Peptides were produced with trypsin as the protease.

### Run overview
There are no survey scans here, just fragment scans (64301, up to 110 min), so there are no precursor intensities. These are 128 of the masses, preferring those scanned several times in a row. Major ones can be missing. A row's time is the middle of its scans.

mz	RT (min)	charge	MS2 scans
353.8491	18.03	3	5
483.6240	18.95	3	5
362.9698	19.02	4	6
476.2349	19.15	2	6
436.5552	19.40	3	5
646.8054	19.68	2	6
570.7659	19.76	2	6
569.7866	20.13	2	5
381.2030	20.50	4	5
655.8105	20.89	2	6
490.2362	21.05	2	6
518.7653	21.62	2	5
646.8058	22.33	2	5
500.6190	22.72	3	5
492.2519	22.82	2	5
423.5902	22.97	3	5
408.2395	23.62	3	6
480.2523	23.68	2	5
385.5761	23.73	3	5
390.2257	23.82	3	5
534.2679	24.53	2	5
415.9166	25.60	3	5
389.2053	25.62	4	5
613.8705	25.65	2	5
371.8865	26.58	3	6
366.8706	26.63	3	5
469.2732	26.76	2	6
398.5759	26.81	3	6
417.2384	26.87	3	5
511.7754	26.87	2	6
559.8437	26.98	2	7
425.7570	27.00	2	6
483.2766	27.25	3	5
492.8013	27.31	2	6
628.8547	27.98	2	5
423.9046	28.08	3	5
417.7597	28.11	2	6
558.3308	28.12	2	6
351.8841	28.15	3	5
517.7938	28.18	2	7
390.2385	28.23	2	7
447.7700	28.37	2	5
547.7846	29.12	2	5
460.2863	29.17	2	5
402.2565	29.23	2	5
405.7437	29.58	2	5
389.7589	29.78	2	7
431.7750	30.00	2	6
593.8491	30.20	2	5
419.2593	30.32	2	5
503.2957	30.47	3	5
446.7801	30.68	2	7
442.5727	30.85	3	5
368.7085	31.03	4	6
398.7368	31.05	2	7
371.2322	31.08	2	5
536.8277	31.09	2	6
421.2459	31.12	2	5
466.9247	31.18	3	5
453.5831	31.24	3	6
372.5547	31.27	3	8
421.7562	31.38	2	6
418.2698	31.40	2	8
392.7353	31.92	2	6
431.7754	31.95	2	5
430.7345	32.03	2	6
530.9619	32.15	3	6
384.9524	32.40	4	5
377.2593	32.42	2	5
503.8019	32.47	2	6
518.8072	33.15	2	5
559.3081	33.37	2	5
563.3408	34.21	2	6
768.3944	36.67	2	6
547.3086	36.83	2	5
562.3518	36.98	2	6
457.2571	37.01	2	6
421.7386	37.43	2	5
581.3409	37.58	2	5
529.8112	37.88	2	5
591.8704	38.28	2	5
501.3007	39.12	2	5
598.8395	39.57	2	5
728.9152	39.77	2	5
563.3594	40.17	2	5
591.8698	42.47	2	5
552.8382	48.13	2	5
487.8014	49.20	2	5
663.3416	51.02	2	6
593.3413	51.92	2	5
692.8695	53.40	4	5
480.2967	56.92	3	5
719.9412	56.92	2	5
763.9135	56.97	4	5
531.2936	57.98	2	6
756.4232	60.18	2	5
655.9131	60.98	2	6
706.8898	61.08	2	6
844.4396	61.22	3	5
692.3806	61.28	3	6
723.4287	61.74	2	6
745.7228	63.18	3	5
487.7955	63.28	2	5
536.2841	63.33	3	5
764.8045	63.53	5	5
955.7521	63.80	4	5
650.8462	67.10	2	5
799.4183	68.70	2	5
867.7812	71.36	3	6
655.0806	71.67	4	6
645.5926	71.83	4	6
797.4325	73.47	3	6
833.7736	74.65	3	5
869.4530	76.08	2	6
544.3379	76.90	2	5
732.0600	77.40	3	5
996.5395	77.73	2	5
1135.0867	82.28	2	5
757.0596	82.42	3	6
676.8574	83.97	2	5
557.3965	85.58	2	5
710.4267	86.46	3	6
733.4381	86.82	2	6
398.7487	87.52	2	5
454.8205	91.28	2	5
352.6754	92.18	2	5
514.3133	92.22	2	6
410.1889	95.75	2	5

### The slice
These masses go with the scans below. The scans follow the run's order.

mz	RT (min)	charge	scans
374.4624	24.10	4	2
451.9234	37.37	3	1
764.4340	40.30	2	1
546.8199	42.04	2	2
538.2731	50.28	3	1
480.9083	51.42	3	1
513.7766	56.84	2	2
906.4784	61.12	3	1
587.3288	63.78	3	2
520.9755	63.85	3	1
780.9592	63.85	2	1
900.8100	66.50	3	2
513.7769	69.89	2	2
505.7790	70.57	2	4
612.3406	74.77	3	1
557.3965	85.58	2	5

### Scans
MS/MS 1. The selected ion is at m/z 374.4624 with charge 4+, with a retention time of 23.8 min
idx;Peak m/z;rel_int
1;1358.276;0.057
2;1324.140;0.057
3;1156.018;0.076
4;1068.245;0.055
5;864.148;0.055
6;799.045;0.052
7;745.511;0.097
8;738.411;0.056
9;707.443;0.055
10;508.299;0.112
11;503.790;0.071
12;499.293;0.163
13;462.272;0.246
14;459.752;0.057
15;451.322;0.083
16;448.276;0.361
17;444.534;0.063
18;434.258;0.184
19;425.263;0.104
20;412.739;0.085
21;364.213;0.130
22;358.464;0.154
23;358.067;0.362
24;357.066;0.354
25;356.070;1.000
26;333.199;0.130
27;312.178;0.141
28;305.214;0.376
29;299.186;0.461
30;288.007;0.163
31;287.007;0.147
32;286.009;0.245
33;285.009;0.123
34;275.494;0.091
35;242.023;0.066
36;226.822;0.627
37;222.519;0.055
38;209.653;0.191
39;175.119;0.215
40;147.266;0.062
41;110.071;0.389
Peak assignments:
mz,ion
110.071,immonium H
175.119,y1
275.494,b4^3+
305.214,intact tag
312.178,y2
358.464,precursor-CH4SO^4+
364.213,b3^2+
412.739,b4^2+
425.263,y3
434.258,b1
462.272,b5^2+
508.299,y4-CH4SO
Possible sequences:
1. (tmtpro)-EHRPVM(ox)LHR 99%

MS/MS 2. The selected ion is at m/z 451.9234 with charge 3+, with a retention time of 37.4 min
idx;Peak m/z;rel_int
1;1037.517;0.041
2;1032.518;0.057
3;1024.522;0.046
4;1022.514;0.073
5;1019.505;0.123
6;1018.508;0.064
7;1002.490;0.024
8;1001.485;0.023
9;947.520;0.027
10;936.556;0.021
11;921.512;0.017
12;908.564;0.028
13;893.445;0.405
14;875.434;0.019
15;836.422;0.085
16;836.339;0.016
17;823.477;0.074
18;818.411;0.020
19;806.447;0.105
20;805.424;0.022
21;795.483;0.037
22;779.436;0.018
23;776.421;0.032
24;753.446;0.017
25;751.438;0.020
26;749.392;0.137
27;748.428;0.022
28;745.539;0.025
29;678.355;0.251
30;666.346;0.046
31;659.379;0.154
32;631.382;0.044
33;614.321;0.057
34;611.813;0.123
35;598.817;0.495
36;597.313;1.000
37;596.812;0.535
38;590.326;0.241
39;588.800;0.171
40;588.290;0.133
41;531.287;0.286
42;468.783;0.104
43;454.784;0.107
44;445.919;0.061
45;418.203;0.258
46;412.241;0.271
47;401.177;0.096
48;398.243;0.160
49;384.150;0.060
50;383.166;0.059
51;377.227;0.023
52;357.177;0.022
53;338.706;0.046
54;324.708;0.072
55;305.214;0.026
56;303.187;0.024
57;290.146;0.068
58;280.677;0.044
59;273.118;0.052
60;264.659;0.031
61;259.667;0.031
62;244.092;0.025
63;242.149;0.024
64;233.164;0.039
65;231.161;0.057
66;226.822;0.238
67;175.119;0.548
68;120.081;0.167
Peak assignments:
mz,ion
120.081,immonium F
175.119,y1
231.161,b1^2+
242.149,internal IQ
244.092,internal QD
273.118,y2-NH3
290.146,y2
303.187,b3^2+
305.214,intact tag
338.706,b4^2+
357.177,internal IQD
401.177,y3-NH3
412.241,b5^2+
418.203,y3
445.919,precursor-H2O^3+
468.783,b6^2+
531.287,y4
590.326,b8^2+
659.379,b4-NH3
678.355,y5
749.392,y6
795.483,a5
806.447,b5-NH3
818.411,y7-H2O
823.477,b5
836.422,y7
875.434,y8-H2O
893.445,y8
908.564,a6
936.556,b6
Possible sequences:
1. (tmtpro)-RGSAFIQDR 99%

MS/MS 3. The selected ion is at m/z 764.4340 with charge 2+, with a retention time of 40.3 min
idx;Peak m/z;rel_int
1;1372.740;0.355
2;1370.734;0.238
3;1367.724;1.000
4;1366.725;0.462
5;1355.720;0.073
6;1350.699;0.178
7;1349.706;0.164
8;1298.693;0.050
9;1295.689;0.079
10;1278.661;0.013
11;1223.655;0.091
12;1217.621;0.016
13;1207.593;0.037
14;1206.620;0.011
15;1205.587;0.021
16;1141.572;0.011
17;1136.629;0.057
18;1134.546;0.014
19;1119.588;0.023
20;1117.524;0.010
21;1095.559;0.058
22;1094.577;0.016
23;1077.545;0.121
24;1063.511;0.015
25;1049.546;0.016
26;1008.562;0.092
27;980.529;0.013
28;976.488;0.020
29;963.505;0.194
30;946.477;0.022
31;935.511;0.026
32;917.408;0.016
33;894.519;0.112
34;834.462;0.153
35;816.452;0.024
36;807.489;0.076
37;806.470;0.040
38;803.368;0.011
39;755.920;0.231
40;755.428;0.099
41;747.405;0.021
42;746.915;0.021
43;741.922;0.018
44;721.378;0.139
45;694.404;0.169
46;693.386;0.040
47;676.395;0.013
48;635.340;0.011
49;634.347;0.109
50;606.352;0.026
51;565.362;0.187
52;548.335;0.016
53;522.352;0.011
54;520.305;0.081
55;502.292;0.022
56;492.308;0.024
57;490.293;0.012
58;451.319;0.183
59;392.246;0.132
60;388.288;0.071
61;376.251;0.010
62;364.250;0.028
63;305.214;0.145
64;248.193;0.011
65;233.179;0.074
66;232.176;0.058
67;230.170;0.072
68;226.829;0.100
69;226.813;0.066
Peak assignments:
mz,ion
305.214,intact tag
364.250,a1
392.246,b1
451.319,y1
492.308,a2
502.292,b2-H2O
520.305,b2
548.335,y2-NH3
565.362,y2
606.352,a3
634.347,b3
676.395,y3-H2O
693.386,a4
694.404,y3
721.378,b4
755.428,precursor-H2O^2+
755.920,precursor-NH3^2+
806.470,a5
807.489,y4
816.452,b5-H2O
834.462,b5
894.519,y5
935.511,a6
946.477,b6-NH3
963.505,b6
1008.562,y6
1049.546,a7
1077.545,b7
1119.588,y7-NH3
1136.629,y7
Possible sequences:
1. (tmtpro)-SQNSLENK(tmtpro) 99%

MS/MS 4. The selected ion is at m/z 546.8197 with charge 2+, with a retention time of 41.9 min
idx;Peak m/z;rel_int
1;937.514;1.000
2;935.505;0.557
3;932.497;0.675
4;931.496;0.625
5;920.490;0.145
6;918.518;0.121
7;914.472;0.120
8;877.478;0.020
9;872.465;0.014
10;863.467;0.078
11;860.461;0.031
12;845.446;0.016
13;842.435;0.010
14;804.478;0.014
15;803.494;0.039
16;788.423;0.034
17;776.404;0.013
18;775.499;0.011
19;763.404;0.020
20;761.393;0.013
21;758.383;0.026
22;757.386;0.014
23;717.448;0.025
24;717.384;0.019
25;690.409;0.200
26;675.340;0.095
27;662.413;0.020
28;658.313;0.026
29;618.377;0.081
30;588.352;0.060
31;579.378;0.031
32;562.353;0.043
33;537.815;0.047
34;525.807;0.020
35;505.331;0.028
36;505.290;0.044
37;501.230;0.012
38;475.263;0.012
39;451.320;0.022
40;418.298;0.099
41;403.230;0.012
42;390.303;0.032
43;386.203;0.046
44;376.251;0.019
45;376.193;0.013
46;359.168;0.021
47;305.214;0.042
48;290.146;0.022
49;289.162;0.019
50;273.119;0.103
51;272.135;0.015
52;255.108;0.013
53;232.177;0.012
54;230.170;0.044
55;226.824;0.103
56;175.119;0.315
Peak assignments:
mz,ion
175.119,y1
272.135,y3-NH3
289.162,y3
305.214,intact tag
359.168,y4-NH3
376.193,y4
376.251,b1
475.263,y5
505.290,b2
537.815,precursor-H2O^2+
588.352,y6
618.377,b3
717.384,y7
717.448,b4
804.478,b5
918.518,b7
Possible sequences:
1. (tmtpro)-AELVSGGR 90%
Likely co-fragmented peptide: (tmtpro)-ISGQIDR, charge 2, m/z 546.82; its peaks: y2 290.146, y3 403.230, b2 505.331, b3 562.353, y6 675.340, b4 690.409, b5 803.494

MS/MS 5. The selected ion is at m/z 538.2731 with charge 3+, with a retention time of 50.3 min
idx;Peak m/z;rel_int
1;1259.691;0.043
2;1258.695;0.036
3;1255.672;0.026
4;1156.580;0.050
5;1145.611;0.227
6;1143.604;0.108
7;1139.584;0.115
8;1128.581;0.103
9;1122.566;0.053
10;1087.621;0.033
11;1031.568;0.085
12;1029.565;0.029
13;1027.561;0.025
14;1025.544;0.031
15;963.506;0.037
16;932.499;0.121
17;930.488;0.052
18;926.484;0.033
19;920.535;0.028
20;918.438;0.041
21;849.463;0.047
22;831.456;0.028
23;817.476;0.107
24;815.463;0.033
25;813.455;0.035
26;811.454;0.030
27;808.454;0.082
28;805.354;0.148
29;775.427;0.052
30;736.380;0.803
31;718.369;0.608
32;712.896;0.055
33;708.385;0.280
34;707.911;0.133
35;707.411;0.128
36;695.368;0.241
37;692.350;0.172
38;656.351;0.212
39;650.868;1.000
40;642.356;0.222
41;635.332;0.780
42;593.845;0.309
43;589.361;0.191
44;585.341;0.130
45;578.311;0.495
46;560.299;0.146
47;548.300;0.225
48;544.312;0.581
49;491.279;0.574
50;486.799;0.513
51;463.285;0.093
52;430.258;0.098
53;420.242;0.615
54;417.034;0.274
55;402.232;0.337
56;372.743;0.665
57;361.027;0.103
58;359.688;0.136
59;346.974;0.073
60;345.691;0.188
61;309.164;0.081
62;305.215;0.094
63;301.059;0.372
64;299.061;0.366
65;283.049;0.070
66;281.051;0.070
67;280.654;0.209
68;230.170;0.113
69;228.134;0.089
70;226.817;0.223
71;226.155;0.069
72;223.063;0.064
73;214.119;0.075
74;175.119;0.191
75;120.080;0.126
Peak assignments:
mz,ion
120.080,immonium F
175.119,y1
305.215,intact tag
420.242,b1
548.300,b3
695.368,b4
805.354,y6
808.454,b5
918.438,y7
Possible sequences:
1. (tmtpro)-DGAFLYQDSHR 85%
Likely co-fragmented peptide: (tmtpro)-DASGTINVDIDHK(tmtpro)R, charge 4, m/z 538.05; its peaks: b2 491.279, b3 578.311, b4 635.332, b5 736.380, b6 849.463, b7 963.506, y6 1087.621

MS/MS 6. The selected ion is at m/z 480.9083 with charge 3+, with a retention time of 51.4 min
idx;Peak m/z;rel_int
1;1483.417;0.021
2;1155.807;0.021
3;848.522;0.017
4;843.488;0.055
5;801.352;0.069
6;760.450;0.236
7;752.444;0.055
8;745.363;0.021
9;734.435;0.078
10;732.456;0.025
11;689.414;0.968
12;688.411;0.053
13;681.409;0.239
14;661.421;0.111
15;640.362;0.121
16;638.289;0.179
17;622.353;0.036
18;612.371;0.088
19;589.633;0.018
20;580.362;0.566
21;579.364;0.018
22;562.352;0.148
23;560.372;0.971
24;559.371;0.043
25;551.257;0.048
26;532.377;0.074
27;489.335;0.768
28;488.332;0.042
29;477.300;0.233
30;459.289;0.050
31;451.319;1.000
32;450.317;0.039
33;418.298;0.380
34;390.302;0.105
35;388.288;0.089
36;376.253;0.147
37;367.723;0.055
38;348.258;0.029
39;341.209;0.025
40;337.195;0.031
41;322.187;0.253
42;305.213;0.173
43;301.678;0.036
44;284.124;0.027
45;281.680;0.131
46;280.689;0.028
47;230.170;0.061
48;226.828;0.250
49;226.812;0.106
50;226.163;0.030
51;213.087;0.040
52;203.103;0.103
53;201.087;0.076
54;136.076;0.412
Peak assignments:
mz,ion
136.076,immonium Y
305.213,intact tag
322.187,y2
348.258,a1
376.253,b1
459.289,b2-H2O
477.300,b2
551.257,y4
612.371,a3
622.353,b3-H2O
638.289,y5
640.362,b3
801.352,y6
Possible sequences:
1. (tmtpro)-ATYYSNDFR 99%
Likely co-fragmented peptide: (tmtpro)-LAAEATEK(tmtpro), charge 3, m/z 480.96; its peaks: y1 451.319, b2 489.335, b3 560.372, y2 580.362, y3 681.409, b4 689.414, y4 752.444, b5 760.450

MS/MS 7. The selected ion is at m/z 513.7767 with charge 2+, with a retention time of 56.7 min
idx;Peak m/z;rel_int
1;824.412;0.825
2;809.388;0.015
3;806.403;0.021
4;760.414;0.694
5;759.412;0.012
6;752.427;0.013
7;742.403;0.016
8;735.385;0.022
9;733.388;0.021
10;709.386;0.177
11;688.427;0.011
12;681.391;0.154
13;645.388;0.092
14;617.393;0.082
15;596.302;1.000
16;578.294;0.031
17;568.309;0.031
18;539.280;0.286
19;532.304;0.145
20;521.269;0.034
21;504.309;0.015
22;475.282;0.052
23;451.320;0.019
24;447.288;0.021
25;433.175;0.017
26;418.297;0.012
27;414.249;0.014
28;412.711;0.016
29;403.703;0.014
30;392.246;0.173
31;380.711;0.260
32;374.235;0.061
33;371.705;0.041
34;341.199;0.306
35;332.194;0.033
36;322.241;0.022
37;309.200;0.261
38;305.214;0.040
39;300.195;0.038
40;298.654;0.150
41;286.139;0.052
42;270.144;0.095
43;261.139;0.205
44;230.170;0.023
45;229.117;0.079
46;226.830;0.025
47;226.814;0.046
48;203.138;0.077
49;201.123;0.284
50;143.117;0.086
Peak assignments:
mz,ion
201.123,internal ID-CO
203.138,y2
229.117,internal ID
286.139,internal GID
305.214,intact tag
392.246,b1
433.175,internal M(ox)GID
475.282,b2-CH4SO
521.269,b2-H2O
532.304,b3-CH4SO
539.280,b2
568.309,a3
578.294,b3-H2O
596.302,b3
645.388,b4-CH4SO
681.391,a4
709.386,b4
760.414,b5-CH4SO
806.403,b5-H2O
824.412,b5
Possible sequences:
1. (tmtpro)-SM(ox)GIDIA 70%

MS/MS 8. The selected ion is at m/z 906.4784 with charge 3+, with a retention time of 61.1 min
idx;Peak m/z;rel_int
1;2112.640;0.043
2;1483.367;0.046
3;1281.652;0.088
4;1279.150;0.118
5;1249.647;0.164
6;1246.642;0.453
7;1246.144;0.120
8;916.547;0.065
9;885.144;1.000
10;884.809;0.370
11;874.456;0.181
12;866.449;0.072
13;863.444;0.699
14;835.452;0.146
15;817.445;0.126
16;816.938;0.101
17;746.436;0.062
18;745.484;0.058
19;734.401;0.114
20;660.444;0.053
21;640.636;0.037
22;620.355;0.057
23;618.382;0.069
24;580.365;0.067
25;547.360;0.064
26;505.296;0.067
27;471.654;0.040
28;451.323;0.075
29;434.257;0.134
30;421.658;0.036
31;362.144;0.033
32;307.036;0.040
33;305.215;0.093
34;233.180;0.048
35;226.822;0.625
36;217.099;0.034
Peak assignments:
mz,ion
305.215,intact tag
434.257,b1
451.323,y1
505.296,b2
580.365,y2
618.382,b3
746.436,b4
816.938,b12^2+
817.445,b12^2+ isotope
874.456,b13^2+
884.809,precursor-CH4SO^3+
885.144,precursor-CH4SO^3+ isotope
916.547,b6
Possible sequences:
1. (tmtpro)-EALQAVYARPNDDEM(ox)IEK(tmtpro) isolated at M+1 90%

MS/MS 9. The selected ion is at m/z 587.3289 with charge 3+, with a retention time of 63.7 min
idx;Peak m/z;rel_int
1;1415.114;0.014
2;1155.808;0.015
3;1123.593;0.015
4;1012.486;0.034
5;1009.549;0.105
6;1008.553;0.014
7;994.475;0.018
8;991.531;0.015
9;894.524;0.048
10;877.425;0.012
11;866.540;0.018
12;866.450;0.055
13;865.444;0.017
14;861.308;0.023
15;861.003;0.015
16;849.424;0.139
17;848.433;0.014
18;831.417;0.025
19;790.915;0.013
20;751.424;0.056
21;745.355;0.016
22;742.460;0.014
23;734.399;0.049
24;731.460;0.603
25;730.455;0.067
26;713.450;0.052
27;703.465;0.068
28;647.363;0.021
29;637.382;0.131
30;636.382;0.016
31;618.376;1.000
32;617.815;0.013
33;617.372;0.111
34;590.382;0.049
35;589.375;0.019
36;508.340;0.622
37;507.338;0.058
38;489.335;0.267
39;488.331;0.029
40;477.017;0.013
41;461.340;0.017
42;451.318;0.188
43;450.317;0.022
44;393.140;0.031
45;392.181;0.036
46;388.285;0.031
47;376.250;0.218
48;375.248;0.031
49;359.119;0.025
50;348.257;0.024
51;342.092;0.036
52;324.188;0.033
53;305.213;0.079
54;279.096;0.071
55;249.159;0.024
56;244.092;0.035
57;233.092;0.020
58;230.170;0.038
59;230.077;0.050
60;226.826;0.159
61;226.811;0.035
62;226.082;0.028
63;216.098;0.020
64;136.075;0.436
Peak assignments:
mz,ion
136.075,immonium Y
216.098,internal NE-CO
226.082,internal NE-H2O
230.077,internal DN
244.092,internal NE
279.096,internal YD
305.213,intact tag
348.257,a1
359.119,internal DNE
376.250,b1
392.181,internal LYD
393.140,internal YDN
451.318,y1
461.340,a2
489.335,b2
508.340,y2
590.382,a3
618.376,b3
637.382,y3
703.465,a4
713.450,b4-H2O
731.460,b4
734.399,y4-NH3
751.424,y4
848.433,y5-H2O
849.424,y5-NH3
866.450,y5
894.524,b5
991.531,b6-H2O
1009.549,b6
1012.486,y6-NH3
1123.593,b7
Possible sequences:
1. (tmtpro)-AIELYDNEGK(tmtpro) 99%

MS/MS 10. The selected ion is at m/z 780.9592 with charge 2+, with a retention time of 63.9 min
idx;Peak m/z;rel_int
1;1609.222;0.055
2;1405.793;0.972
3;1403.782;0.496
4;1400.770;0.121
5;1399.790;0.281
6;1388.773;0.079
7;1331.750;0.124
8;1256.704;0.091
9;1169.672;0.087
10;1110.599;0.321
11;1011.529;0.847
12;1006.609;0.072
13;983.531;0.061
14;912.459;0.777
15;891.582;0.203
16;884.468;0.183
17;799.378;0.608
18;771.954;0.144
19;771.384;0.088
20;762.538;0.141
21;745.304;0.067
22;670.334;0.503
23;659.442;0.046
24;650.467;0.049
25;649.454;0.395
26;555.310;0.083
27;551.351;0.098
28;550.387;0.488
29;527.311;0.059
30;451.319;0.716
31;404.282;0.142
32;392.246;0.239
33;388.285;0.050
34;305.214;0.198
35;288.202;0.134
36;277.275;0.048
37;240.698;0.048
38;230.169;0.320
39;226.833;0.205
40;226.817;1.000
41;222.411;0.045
Peak assignments:
mz,ion
305.214,intact tag
392.246,b1
451.319,y1
527.311,a2
550.387,y2
555.310,b2
649.454,y3
670.334,b3
762.538,y4
771.384,a4
771.954,precursor-H2O^2+
799.378,b4
884.468,a5
891.582,y5
912.459,b5
983.531,a6
1006.609,y6
1011.529,b6
1110.599,b7
1169.672,y7
Possible sequences:
1. (tmtpro)-SYDEIVVK(tmtpro) 99%

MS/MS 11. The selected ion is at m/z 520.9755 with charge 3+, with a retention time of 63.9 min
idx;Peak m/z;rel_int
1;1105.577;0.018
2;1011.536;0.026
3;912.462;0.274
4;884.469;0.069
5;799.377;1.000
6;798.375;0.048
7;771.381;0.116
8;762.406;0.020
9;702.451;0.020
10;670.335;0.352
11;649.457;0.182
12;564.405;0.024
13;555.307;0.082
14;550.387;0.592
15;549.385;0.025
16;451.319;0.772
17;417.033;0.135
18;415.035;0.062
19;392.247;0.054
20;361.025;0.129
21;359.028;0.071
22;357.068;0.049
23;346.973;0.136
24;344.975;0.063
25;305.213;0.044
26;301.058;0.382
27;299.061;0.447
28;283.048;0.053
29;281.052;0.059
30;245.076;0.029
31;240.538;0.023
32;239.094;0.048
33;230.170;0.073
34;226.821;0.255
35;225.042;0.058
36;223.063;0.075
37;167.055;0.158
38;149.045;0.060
The same neutral mass as scan 10, at another charge and at about the same time. Shared peaks include scan 10's b2, b3, b4, b5, b6, y1, y2 and y3.
Peak assignments:
mz,ion
245.076,internal DE
305.213,intact tag
392.247,b1
451.319,y1
550.387,y2
555.307,b2
649.457,y3
670.335,b3
771.381,a4
799.377,b4
884.469,a5
912.462,b5
1011.536,b6
Possible sequences:
1. (tmtpro)-SYDEIVVK(tmtpro) 99%

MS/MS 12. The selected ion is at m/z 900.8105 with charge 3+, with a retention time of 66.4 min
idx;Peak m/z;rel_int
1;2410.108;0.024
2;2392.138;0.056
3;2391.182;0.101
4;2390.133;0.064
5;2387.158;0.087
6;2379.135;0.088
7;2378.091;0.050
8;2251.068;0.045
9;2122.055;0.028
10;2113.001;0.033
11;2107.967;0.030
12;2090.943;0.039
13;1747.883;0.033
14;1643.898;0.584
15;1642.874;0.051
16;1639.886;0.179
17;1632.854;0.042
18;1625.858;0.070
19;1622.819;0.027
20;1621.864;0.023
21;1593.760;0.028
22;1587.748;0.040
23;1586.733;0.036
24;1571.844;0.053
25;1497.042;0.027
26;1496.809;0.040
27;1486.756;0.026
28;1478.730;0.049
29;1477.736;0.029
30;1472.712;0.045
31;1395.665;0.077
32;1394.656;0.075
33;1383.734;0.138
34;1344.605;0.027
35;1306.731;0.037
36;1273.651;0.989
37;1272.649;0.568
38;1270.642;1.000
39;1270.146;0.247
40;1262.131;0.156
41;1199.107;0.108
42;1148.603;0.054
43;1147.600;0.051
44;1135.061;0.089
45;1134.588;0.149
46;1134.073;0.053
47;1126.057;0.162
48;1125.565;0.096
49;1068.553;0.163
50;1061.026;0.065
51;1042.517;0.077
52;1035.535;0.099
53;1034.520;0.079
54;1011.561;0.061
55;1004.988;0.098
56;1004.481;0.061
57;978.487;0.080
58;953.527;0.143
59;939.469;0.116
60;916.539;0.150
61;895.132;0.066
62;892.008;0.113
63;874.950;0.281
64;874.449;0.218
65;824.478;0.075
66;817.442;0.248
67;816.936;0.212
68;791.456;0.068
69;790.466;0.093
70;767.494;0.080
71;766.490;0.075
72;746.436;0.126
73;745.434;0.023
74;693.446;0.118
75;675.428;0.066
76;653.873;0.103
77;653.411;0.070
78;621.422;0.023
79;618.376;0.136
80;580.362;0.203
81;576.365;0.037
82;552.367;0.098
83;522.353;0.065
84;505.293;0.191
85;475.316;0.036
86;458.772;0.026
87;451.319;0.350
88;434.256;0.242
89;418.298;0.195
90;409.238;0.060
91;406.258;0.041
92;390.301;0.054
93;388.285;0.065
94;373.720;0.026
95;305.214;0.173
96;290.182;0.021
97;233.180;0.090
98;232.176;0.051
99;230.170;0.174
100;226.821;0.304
Peak assignments:
mz,ion
305.214,intact tag
406.258,a1
434.256,b1
451.319,y1
505.293,b2
580.362,y2
618.376,b3
653.873,b9^2+
675.428,y3-H2O
693.446,y3
746.436,b4
816.936,b12^2+
817.442,b12^2+ isotope
824.478,y4
874.449,b13^2+
874.950,b13^2+ isotope
895.132,precursor-NH3^3+
916.539,b6
953.527,y5
1004.481,b15^2+
1004.988,b15^2+ isotope
1061.026,b16^2+
1068.553,y6
1125.565,b17^2+
1126.057,b17^2+ isotope
1134.073,y17^2+
1306.731,b9
1632.854,b12
1747.883,b13
Possible sequences:
1. (tmtpro)-EALQAVYARPNDDEMIEK(tmtpro) 99%

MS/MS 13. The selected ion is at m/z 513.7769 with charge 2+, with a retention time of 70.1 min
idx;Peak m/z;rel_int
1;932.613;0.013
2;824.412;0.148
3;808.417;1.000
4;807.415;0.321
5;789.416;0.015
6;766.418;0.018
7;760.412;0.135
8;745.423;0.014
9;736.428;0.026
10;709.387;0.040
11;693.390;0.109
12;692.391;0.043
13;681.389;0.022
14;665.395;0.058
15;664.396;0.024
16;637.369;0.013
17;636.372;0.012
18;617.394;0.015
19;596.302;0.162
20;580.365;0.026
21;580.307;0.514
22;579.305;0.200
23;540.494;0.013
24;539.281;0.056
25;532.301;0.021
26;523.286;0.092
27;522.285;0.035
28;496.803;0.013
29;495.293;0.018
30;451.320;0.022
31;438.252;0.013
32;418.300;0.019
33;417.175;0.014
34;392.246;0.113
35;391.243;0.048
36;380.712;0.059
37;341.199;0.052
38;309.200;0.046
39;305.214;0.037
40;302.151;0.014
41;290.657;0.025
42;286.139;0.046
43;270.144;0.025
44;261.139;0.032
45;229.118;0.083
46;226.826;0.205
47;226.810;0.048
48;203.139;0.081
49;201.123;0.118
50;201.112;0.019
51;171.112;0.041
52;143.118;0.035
Peak assignments:
mz,ion
203.139,y2
305.214,intact tag
392.246,b1
532.301,b3-CH4SO
539.281,b2
596.302,b3
681.389,a4
709.387,b4
760.412,b5-CH4SO
824.412,b5
Possible sequences:
1. (tmtpro)-SM(ox)GIDIA 75%

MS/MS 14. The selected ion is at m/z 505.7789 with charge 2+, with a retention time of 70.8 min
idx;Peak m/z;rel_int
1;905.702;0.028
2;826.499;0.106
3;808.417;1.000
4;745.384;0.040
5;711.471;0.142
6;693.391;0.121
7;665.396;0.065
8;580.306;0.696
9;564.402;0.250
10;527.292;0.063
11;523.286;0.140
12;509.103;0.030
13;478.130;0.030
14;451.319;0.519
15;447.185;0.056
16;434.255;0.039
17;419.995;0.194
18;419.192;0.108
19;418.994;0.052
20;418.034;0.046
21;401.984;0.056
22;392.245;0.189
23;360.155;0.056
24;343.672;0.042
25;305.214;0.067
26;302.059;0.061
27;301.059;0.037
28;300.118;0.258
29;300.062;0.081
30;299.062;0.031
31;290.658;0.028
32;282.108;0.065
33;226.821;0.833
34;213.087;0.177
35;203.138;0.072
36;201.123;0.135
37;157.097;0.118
Peak assignments:
mz,ion
203.138,y2
305.214,intact tag
392.245,b1
523.286,b2
580.306,b3
665.396,a4
693.391,b4
808.417,b5
Possible sequences:
1. (tmtpro)-SMGIDIA 55%

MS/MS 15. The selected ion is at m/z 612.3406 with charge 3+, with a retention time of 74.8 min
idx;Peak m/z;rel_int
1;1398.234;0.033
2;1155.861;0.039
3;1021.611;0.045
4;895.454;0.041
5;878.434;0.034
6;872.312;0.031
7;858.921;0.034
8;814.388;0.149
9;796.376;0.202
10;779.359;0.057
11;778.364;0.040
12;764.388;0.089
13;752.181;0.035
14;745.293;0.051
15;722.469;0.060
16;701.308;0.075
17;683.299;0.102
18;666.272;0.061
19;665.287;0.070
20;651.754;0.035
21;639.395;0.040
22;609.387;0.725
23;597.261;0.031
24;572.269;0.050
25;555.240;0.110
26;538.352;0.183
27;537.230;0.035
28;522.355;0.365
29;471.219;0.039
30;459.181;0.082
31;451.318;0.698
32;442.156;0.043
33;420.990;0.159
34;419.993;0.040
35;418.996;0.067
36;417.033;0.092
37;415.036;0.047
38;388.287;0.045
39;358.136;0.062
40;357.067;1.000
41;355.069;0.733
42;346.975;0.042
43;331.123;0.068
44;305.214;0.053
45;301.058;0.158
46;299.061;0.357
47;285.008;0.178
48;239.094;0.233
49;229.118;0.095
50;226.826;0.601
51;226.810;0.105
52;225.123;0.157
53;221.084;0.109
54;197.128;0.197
Peak assignments:
mz,ion
225.123,b2-H2O
305.214,intact tag
331.123,internal TND
358.136,internal NDQ
451.318,y1
459.181,internal TNDQ
471.219,internal NDQI
522.355,y2
555.240,b5-H2O
609.387,y3
683.299,b6-H2O
701.308,b6
722.469,y4
796.376,b7-H2O
814.388,b7
895.454,b8-H2O
1021.611,y7
Possible sequences:
1. (ac)-SLTNDQIVEALSAK(tmtpro) 90%

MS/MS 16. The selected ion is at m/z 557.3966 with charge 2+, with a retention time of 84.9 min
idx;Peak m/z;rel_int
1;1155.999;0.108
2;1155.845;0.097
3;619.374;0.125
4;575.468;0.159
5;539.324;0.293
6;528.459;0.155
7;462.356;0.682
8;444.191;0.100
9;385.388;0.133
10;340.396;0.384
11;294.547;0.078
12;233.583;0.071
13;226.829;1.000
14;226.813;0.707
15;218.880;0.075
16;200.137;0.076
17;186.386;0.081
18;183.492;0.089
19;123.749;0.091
Peak assignments: -
Possible sequences: no peptide assigned

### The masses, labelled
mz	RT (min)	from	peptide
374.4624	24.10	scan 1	(tmtpro)-EHRPVM(ox)LHR
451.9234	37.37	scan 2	(tmtpro)-RGSAFIQDR
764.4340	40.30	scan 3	(tmtpro)-SQNSLENK(tmtpro)
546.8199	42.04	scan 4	(tmtpro)-AELVSGGR
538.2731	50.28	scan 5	(tmtpro)-DGAFLYQDSHR
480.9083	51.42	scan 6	(tmtpro)-ATYYSNDFR
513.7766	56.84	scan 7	(tmtpro)-SM(ox)GIDIA (uncertain)
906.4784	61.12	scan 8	(tmtpro)-EALQAVYARPNDDEM(ox)IEK(tmtpro) isolated at M+1
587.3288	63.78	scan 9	(tmtpro)-AIELYDNEGK(tmtpro)
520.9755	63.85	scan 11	(tmtpro)-SYDEIVVK(tmtpro)
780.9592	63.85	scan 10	(tmtpro)-SYDEIVVK(tmtpro)
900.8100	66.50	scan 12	(tmtpro)-EALQAVYARPNDDEMIEK(tmtpro)
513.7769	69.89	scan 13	(tmtpro)-SM(ox)GIDIA (uncertain)
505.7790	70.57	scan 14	(tmtpro)-SMGIDIA (uncertain)
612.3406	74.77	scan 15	(ac)-SLTNDQIVEALSAK(tmtpro)
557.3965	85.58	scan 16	no label